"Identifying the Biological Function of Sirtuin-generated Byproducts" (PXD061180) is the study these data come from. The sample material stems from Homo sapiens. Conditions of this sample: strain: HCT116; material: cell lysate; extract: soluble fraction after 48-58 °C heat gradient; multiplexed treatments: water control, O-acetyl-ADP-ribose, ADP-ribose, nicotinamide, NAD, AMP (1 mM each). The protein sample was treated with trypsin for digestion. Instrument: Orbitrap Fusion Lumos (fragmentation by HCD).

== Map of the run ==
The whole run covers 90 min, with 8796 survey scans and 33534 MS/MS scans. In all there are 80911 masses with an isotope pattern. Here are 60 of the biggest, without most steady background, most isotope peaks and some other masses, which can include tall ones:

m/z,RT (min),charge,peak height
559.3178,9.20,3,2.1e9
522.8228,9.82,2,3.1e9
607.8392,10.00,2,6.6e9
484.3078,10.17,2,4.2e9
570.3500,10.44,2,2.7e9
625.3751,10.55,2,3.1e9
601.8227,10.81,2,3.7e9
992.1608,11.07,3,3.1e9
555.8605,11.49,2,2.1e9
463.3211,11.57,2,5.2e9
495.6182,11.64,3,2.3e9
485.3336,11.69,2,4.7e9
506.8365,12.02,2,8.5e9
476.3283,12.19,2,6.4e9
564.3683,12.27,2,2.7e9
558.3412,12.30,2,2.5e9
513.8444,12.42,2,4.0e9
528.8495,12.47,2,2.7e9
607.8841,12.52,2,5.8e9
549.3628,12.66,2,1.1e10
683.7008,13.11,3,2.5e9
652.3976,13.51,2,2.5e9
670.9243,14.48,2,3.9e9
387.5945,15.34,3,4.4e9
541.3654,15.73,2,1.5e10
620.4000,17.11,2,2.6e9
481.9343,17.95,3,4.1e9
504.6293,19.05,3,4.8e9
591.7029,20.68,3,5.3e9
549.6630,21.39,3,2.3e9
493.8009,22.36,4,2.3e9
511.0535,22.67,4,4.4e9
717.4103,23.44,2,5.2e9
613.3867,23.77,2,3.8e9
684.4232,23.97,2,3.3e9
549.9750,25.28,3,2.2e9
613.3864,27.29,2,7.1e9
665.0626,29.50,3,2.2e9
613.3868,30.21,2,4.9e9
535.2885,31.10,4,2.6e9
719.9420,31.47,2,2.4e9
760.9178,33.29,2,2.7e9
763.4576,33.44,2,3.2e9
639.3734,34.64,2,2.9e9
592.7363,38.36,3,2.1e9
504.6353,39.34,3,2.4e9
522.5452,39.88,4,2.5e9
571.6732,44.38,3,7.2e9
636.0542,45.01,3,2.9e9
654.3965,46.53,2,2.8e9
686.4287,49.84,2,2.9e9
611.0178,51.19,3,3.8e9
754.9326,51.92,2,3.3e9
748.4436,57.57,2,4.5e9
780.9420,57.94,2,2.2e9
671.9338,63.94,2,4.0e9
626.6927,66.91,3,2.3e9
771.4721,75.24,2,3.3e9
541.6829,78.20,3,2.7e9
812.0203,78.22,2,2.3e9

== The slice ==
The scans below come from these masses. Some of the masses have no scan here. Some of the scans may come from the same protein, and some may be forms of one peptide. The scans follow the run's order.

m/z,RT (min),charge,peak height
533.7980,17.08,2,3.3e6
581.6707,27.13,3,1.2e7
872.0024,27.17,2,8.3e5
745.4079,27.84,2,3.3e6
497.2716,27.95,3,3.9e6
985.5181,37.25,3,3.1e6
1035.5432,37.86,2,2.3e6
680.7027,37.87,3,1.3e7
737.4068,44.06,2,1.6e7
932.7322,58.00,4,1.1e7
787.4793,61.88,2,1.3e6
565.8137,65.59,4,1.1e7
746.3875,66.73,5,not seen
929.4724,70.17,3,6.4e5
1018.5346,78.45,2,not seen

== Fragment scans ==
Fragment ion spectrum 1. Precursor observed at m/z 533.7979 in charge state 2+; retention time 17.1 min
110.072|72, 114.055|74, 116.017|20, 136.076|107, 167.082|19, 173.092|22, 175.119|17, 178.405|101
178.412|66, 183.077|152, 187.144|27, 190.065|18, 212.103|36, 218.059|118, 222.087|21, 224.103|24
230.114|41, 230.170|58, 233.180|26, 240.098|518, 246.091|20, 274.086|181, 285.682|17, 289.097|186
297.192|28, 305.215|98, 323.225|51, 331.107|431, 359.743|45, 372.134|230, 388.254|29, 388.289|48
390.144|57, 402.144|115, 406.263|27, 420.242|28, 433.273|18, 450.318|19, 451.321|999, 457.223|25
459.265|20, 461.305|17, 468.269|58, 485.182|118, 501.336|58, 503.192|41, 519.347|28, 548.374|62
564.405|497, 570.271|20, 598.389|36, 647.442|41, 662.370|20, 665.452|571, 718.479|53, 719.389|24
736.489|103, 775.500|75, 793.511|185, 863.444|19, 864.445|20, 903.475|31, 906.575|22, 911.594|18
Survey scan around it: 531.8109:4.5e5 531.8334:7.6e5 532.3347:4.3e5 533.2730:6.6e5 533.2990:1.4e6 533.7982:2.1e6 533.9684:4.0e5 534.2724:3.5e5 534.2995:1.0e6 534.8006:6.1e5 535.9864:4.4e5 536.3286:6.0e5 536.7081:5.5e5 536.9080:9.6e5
Putative peptide: (ac)-AC(cam)GATLK(tmtpro)
Reliability: firm
Peak identities: {"451.32": "y1", "564.41": "y2", "665.45": "y3", "736.49": "y4", "793.51": "y5", "114.06": "b1", "274.09": "b2", "331.11": "b3", "402.14": "b4", "503.19": "b5", "647.44": "y3-H2O", "718.48": "y4-H2O", "359.74": "y4-H2O++", "775.50": "y5-H2O", "388.25": "y5-H2O++", "468.27": "y6-H2O++", "485.18": "b5-H2O", "246.09": "a2", "173.09": "int(AT)", "190.07": "int(C(cam)G-CO)", "212.10": "int(GAT-H2O)", "218.06": "int(C(cam)G)", "230.11": "int(GAT)", "289.10": "int(C(cam)GA)", "390.14": "int(C(cam)GAT)", "305.22": "whole tag"}

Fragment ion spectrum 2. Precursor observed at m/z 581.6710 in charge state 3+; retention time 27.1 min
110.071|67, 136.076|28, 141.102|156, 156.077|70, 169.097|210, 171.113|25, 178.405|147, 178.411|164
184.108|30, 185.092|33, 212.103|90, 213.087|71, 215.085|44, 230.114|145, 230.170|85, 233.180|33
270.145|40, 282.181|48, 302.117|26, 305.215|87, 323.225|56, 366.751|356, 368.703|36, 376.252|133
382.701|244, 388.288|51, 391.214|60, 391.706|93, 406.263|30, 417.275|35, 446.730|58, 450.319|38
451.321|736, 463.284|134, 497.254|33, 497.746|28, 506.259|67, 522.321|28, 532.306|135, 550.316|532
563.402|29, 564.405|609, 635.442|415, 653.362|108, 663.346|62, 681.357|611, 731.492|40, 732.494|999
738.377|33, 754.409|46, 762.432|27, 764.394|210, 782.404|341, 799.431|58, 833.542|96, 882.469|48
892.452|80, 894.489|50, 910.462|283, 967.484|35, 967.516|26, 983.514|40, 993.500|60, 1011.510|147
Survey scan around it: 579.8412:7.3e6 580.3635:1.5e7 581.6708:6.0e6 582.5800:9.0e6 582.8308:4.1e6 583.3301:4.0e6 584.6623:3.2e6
Putative peptide: (tmtpro)-ASSMTQTPALK(tmtpro)
Reliability: firm
Peak identities: {"451.32": "y1", "564.41": "y2", "635.44": "y3", "732.49": "y4", "366.75": "y4++", "833.54": "y5", "417.28": "y5++", "376.25": "b1", "463.28": "b2", "550.32": "b3", "681.36": "b4", "782.40": "b5", "910.46": "b6", "1011.51": "b7", "532.31": "b3-H2O", "663.35": "b4-H2O", "764.39": "b5-H2O", "892.45": "b6-H2O", "993.50": "b7-H2O", "522.32": "a3", "653.36": "a4", "754.41": "a5", "882.47": "a6", "983.51": "a7", "141.10": "int(PA-CO)", "169.10": "int(PA)", "212.10": "int(TQ-H2O)", "230.11": "int(TQ)", "270.15": "int(TPA)", "282.18": "int(PAL)", "305.22": "whole tag"}

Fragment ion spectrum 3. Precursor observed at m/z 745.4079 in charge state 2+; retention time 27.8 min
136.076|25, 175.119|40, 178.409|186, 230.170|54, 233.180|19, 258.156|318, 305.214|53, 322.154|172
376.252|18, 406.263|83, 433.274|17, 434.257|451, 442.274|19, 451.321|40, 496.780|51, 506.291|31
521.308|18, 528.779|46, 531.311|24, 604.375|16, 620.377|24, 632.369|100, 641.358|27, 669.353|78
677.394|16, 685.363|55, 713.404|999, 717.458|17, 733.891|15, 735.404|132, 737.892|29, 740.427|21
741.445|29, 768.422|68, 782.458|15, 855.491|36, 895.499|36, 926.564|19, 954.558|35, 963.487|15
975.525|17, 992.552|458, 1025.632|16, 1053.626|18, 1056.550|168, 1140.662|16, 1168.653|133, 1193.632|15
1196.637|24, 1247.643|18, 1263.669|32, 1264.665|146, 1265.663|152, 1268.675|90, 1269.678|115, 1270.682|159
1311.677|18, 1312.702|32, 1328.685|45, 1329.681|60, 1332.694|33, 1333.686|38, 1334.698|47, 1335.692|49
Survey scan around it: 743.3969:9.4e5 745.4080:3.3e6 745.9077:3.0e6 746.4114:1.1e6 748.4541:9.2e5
Putative peptide: (tmtpro)-EPPLGGVVDM(ox)R
Reliability: good
Peak identities: {"175.12": "y1", "322.15": "y2", "1056.55": "y10", "528.78": "y10++", "434.26": "b1", "531.31": "b2", "741.45": "b4", "855.49": "b6", "954.56": "b7", "1053.63": "b8", "1168.65": "b9", "258.16": "y2-CH4SO", "685.36": "y7-CH4SO", "895.50": "y9-CH4SO", "992.55": "y10-CH4SO", "496.78": "y10-CH4SO++", "406.26": "a1", "926.56": "a7", "1025.63": "a8", "1140.66": "a9", "713.40": "precursor-CH4SO++", "521.31": "int(PPLGGV)", "305.21": "whole tag"}

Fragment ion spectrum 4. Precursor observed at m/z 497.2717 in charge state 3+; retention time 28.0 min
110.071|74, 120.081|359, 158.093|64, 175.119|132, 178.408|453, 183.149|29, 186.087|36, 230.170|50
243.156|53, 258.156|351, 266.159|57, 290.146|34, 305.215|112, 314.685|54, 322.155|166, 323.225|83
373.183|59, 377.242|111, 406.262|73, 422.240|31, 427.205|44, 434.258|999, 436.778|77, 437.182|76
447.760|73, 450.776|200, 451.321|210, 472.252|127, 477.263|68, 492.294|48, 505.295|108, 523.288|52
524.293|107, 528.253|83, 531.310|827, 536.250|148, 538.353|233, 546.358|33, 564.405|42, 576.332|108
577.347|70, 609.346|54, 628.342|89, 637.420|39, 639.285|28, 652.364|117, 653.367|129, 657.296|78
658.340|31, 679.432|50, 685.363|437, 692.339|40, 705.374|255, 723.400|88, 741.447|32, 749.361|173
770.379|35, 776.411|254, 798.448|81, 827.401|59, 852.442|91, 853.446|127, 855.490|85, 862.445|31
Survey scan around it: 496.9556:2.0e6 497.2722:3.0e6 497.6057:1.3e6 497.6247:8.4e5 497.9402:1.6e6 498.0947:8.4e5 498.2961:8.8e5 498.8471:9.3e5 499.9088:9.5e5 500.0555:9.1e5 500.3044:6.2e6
The same neutral mass as scan 3, in a different charge state and at about the same time. The peaks in common include scan 3's b1, b2, b4, b6, y1 and y2.
Putative peptide: (tmtpro)-EPPLGGVVDM(ox)R
Reliability: firm
Peak identities: {"175.12": "y1", "322.16": "y2", "437.18": "y3", "536.25": "y4", "692.34": "y6", "749.36": "y7", "862.45": "y8", "434.26": "b1", "531.31": "b2", "741.45": "b4", "855.49": "b6", "158.09": "y1-NH3", "258.16": "y2-CH4SO", "373.18": "y3-CH4SO", "472.25": "y4-CH4SO", "628.34": "y6-CH4SO", "685.36": "y7-CH4SO", "798.45": "y8-CH4SO", "406.26": "a1", "422.24": "int(PPLGG)", "305.22": "whole tag"}

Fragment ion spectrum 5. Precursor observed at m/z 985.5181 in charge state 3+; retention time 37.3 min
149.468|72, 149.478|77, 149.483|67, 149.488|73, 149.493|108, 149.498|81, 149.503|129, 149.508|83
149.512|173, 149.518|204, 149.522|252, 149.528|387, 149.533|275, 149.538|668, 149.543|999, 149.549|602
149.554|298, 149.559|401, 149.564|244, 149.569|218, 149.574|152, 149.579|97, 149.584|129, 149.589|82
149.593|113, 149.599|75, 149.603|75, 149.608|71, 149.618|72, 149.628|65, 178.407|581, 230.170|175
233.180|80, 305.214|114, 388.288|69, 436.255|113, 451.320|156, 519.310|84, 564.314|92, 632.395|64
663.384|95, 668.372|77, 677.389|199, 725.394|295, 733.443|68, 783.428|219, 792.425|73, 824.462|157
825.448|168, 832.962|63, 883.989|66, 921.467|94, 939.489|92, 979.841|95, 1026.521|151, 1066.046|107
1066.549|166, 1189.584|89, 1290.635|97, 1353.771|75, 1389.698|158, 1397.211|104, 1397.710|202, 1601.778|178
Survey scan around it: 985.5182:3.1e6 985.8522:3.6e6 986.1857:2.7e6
Putative peptide: (tmtpro)-MQVEEK(tmtpro)PDVTYSDVGGC(cam)K(tmtpro)
Reliability: firm
Peak identities: {"451.32": "y1", "668.37": "y3", "725.39": "y4", "824.46": "y5", "939.49": "y6", "1026.52": "y7", "1189.58": "y8", "1290.64": "y9", "1389.70": "y10", "1601.78": "y12", "436.26": "b1", "564.31": "b2", "663.38": "b3", "792.43": "b4", "921.47": "b5", "1353.77": "b6", "677.39": "b6++", "783.43": "b8++", "832.96": "b9++", "1066.05": "b13++", "979.84": "precursor-NH3+++", "305.21": "whole tag", "1066.55": "b13++ isotope"}

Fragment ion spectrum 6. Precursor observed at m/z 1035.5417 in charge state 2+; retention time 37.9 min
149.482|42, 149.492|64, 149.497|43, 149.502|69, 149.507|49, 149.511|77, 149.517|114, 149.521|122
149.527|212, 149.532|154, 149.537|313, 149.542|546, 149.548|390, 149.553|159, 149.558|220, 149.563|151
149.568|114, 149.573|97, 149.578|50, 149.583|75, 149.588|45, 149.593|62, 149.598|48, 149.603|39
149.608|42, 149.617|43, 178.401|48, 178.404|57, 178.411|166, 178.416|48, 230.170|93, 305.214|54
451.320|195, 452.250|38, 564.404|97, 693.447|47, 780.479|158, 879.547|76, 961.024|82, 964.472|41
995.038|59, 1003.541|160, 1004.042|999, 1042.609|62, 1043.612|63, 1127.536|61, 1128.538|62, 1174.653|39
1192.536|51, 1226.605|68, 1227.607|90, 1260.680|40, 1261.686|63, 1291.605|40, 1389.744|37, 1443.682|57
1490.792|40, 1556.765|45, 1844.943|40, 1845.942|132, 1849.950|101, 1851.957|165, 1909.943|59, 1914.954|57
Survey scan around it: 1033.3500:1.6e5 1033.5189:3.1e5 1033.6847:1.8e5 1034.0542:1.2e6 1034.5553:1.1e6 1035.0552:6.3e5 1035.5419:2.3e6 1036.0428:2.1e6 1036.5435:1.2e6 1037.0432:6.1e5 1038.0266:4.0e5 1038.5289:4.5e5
Putative peptide: (tmtpro)-M(ox)ETQSMYVSELK(tmtpro)
Reliability: good
Peak identities: {"451.32": "y1", "564.40": "y2", "693.45": "y3", "780.48": "y4", "879.55": "y5", "1042.61": "y6", "1260.68": "y8", "452.25": "b1", "964.47": "b6-CH4SO", "1127.54": "b7-CH4SO", "1226.61": "b8-CH4SO", "1003.54": "precursor-CH4SO++", "305.21": "whole tag", "1043.61": "y6 isotope", "1128.54": "b7-CH4SO isotope", "1227.61": "b8-CH4SO isotope"}

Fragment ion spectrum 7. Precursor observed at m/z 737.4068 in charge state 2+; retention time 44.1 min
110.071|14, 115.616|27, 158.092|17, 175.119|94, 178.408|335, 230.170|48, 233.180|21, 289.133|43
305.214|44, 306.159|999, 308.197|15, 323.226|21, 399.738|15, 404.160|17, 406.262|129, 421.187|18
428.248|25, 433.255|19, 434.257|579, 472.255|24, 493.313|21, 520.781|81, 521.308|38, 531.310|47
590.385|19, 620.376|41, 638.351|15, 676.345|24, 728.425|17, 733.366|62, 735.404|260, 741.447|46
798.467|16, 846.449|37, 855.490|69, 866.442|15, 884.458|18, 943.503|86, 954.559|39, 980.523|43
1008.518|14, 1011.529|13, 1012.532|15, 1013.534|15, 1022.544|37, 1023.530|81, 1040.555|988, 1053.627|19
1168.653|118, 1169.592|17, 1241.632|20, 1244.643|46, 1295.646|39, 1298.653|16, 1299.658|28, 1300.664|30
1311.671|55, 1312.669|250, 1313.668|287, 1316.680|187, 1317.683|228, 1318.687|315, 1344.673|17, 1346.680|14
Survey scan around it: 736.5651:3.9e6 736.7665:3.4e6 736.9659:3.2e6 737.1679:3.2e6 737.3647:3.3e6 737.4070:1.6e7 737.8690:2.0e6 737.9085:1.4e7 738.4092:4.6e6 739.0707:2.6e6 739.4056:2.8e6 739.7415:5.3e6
Compared with scan 4, the neutral mass is about 15.99 Da lighter. Recurring here: that scan's b1, b2, b4, b6 and y1. Moved by the same mass: scan 4's y2 to 306.16, y3 to 421.19, y6 to 676.35, y7 to 733.37, y8 to 846.45.
Putative peptide: (tmtpro)-EPPLGGVVDMR
Reliability: firm
Peak identities: {"175.12": "y1", "306.16": "y2", "421.19": "y3", "676.35": "y6", "733.37": "y7", "846.45": "y8", "943.50": "y9", "472.26": "y9++", "1040.56": "y10", "520.78": "y10++", "434.26": "b1", "531.31": "b2", "741.45": "b4", "798.47": "b5", "855.49": "b6", "954.56": "b7", "1053.63": "b8", "1168.65": "b9", "158.09": "y1-NH3", "289.13": "y2-NH3", "404.16": "y3-NH3", "1022.54": "y10-H2O", "1023.53": "y10-NH3", "406.26": "a1", "308.20": "int(PPL)", "521.31": "int(PPLGGV)", "305.21": "whole tag"}

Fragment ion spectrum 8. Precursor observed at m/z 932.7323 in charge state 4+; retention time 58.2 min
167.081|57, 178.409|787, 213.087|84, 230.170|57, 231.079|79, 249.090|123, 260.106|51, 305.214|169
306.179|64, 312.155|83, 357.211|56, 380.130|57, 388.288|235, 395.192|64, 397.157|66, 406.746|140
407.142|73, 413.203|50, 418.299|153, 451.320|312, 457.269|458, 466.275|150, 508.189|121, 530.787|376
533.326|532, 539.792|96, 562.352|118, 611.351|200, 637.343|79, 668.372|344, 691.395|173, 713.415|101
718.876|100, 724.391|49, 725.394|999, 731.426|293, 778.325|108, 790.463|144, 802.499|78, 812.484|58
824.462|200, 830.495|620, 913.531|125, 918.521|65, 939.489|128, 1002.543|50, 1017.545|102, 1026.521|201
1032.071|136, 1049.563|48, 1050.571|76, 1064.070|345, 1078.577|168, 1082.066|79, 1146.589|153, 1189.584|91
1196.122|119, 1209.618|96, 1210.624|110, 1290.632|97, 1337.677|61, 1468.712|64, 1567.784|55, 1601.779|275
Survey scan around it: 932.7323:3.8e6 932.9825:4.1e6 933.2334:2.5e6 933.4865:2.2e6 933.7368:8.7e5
Relative to scan 5, the neutral mass is about 773.37 Da heavier. The peaks in common include that scan's y3, y4, y5, y6, y7, y8, y9 and y12. Moved by the same mass, divided by the ion's charge: scan 5's b1 to 1209.62 (b8 here), b2 to 1337.68 (b9 here), b6++ to 1064.07 (b13++ here).
Putative peptide: (tmtpro)-IDPTVTM(ox)MQVEEK(tmtpro)PDVTYSDVGGC(cam)K(tmtpro)
Reliability: firm
Peak identities: {"451.32": "y1", "611.35": "y2", "306.18": "y2++", "668.37": "y3", "725.39": "y4", "824.46": "y5", "939.49": "y6", "1026.52": "y7", "1189.58": "y8", "1290.63": "y9", "1601.78": "y12", "1017.55": "y13++", "1082.07": "y14++", "1146.59": "y15++", "1196.12": "y16++", "418.30": "b1", "533.33": "b2", "731.43": "b4", "830.50": "b5", "1078.58": "b7", "1209.62": "b8", "1337.68": "b9", "1064.07": "b13++", "713.42": "b4-H2O", "812.48": "b5-H2O", "913.53": "b6-H2O", "802.50": "a5", "213.09": "int(DP)", "231.08": "int(TM(ox)-H2O)", "249.09": "int(TM(ox))", "260.11": "int(MQ)", "312.16": "int(PDV)", "380.13": "int(TM(ox)M)", "407.14": "int(M(ox)MQ)", "413.20": "int(DPTV)", "508.19": "int(TM(ox)MQ)", "562.35": "int(EK(tmtpro))", "691.40": "int(EEK(tmtpro))", "790.46": "int(VEEK(tmtpro))", "305.21": "whole tag", "1210.62": "b8 isotope"}

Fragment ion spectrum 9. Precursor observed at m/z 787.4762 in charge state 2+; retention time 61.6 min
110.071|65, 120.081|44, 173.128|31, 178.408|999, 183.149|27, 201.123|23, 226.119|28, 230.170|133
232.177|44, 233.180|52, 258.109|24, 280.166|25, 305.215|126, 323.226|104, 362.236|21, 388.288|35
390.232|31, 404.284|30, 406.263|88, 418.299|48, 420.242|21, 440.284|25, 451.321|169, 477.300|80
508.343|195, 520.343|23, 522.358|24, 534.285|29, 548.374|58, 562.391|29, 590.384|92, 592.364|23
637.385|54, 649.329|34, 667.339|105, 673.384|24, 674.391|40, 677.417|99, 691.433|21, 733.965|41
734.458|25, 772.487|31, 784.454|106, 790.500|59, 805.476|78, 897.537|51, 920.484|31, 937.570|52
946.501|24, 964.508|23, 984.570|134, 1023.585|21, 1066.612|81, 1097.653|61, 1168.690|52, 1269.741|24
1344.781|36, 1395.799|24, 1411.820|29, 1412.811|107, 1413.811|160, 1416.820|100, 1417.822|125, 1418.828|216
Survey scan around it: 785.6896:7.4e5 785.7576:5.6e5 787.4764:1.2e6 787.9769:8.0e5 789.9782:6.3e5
Putative peptide: (tmtpro)-TAISLFEGK(tmtpro)
Reliability: firm
Peak identities: {"451.32": "y1", "508.34": "y2", "637.39": "y3", "784.45": "y4", "897.54": "y5", "984.57": "y6", "1097.65": "y7", "1168.69": "y8", "406.26": "b1", "477.30": "b2", "590.38": "b3", "677.42": "b4", "790.50": "b5", "937.57": "b6", "1066.61": "b7", "772.49": "b5-H2O", "562.39": "a3", "120.08": "imm F", "305.22": "whole tag"}

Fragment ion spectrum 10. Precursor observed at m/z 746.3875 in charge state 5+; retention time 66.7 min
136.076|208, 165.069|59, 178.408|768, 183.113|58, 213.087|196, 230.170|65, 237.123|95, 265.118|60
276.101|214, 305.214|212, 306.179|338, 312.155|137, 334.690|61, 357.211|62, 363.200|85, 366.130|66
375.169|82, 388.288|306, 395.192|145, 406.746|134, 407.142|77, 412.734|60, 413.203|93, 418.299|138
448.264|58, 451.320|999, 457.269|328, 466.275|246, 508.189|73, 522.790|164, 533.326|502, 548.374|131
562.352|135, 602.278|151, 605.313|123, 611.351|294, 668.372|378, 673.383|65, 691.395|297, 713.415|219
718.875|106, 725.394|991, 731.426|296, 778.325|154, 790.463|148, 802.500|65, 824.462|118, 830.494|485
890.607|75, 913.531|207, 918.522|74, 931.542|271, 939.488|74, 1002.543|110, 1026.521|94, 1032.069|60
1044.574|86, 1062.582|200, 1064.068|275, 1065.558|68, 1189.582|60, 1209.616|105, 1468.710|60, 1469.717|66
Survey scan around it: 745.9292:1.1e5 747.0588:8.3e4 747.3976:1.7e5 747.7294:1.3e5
The same neutral mass as scan 8, at another charge, but 9 min later. A modification may sit on another residue here, which would move the fragments between the two sites. Recurring here: that scan's y2, y2++, y3, y4, y5, y6, y7 and y8.
Putative peptide: (tmtpro)-IDPTVTMM(ox)QVEEK(tmtpro)PDVTYSDVGGC(cam)K(tmtpro)
Reliability: firm
Peak identities: {"451.32": "y1", "611.35": "y2", "306.18": "y2++", "668.37": "y3", "334.69": "y3++", "725.39": "y4", "363.20": "y4++", "824.46": "y5", "412.73": "y5++", "939.49": "y6", "1026.52": "y7", "1189.58": "y8", "418.30": "b1", "533.33": "b2", "731.43": "b4", "830.49": "b5", "931.54": "b6", "1062.58": "b7", "1209.62": "b8", "1064.07": "b13++", "713.42": "b4-H2O", "913.53": "b6-H2O", "1044.57": "b7-H2O", "802.50": "a5", "213.09": "int(DP)", "237.12": "int(TY-CO)", "265.12": "int(TY)", "276.10": "int(M(ox)Q)", "312.16": "int(PDV)", "366.13": "int(YSD)", "375.17": "int(M(ox)QV)", "407.14": "int(MM(ox)Q)", "413.20": "int(DPTV)", "508.19": "int(TMM(ox)Q)", "562.35": "int(EK(tmtpro))", "673.38": "int(EEK(tmtpro)-H2O)", "691.40": "int(EEK(tmtpro))", "790.46": "int(VEEK(tmtpro))", "136.08": "imm Y", "305.21": "whole tag"}

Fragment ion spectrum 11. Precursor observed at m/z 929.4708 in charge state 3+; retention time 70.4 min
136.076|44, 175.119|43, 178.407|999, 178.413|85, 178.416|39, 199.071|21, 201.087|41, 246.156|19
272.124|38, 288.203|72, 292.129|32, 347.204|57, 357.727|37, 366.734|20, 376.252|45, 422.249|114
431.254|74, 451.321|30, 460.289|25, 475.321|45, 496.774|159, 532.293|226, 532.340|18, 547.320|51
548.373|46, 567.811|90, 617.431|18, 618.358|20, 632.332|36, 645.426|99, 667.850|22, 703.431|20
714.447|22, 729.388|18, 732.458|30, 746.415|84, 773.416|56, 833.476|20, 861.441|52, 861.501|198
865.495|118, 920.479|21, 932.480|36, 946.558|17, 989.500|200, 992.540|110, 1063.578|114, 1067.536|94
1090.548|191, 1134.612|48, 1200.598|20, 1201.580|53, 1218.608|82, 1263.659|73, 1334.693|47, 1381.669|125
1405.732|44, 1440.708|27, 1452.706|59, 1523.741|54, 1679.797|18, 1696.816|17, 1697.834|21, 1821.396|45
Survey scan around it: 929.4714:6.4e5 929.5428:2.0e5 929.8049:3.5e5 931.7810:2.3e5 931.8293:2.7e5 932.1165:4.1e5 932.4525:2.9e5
Putative peptide: (tmtpro)-AVGLSEMAAEAAYQTGADQASITAR
Reliability: firm
Peak identities: {"175.12": "y1", "246.16": "y2", "347.20": "y3", "460.29": "y4", "547.32": "y5", "618.36": "y6", "746.42": "y7", "861.44": "y8", "932.48": "y9", "989.50": "y10", "1090.55": "y11", "1218.61": "y12", "1381.67": "y13", "1452.71": "y14", "1523.74": "y15", "376.25": "b1", "475.32": "b2", "532.34": "b3", "645.43": "b4", "732.46": "b5", "861.50": "b6", "992.54": "b7", "1063.58": "b8", "1134.61": "b9", "1263.66": "b10", "1334.69": "b11", "1405.73": "b12", "729.39": "y7-NH3", "1200.60": "y12-H2O", "1201.58": "y12-NH3", "714.45": "b5-H2O", "617.43": "a4", "201.09": "int(AE)", "272.12": "int(AAE)", "292.13": "int(YQ)", "136.08": "imm Y"}

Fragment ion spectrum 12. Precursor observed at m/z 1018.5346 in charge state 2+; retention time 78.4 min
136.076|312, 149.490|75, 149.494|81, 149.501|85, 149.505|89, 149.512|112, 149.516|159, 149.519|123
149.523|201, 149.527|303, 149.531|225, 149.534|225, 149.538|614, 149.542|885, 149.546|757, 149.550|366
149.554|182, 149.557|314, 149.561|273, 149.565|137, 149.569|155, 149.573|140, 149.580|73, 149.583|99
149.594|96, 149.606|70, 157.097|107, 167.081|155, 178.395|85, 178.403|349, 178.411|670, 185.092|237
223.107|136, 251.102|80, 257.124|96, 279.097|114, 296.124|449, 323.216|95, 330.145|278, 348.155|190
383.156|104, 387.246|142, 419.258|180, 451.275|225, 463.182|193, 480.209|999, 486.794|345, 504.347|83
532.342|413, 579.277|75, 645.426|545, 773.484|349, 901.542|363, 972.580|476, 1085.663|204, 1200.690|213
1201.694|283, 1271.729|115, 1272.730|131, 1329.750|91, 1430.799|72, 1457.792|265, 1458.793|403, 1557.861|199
Putative peptide: (tmtpro)-NIIQQAIDAGEVPSYN
Reliability: firm
Peak identities: {"296.12": "y2", "383.16": "y3", "480.21": "y4", "579.28": "y5", "419.26": "b1", "532.34": "b2", "645.43": "b3", "773.48": "b4", "901.54": "b5", "972.58": "b6", "1085.66": "b7", "1200.69": "b8", "1271.73": "b9", "1457.79": "b11", "279.10": "y2-NH3", "463.18": "y4-NH3", "504.35": "a2", "330.15": "int(PSY-H2O)", "348.16": "int(PSY)", "136.08": "imm Y", "1201.69": "b8 isotope", "1272.73": "b9 isotope", "1458.79": "b11 isotope"}

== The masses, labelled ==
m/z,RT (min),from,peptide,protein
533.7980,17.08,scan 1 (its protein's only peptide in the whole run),(ac)-AC(cam)GATLK(tmtpro),AKIRIN2 (or a close relative) (rests on one peptide)
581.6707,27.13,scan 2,(tmtpro)-ASSMTQTPALK(tmtpro),DDHD1
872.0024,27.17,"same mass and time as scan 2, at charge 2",(tmtpro)-ASSMTQTPALK(tmtpro),DDHD1
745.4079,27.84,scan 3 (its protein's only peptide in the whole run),(tmtpro)-EPPLGGVVDM(ox)R,SHC1 (rests on one peptide)
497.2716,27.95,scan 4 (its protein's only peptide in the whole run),(tmtpro)-EPPLGGVVDM(ox)R,SHC1 (rests on one peptide)
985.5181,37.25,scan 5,(tmtpro)-MQVEEK(tmtpro)PDVTYSDVGGC(cam)K(tmtpro),PSMC2
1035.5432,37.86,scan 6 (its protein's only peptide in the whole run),(tmtpro)-M(ox)ETQSMYVSELK(tmtpro),TRAF6 (rests on one peptide)
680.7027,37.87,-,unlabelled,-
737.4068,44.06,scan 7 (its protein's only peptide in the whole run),(tmtpro)-EPPLGGVVDMR,SHC1 (rests on one peptide)
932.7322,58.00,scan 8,(tmtpro)-IDPTVTM(ox)MQVEEK(tmtpro)PDVTYSDVGGC(cam)K(tmtpro),PSMC2
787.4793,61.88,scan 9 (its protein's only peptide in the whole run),(tmtpro)-TAISLFEGK(tmtpro),ACTR8 (rests on one peptide)
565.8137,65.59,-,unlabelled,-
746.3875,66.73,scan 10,(tmtpro)-IDPTVTMM(ox)QVEEK(tmtpro)PDVTYSDVGGC(cam)K(tmtpro),PSMC2
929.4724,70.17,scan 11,(tmtpro)-AVGLSEMAAEAAYQTGADQASITAR,DIABLO
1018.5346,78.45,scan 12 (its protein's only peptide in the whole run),(tmtpro)-NIIQQAIDAGEVPSYN,DNAJC9 (rests on one peptide)

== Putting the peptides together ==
- Scans 5, 8 and 10: 2 peptides of 26S proteasome regulatory subunit 7 (PSMC2, P35998). These scans cover residues 157-181 of its 433 residues.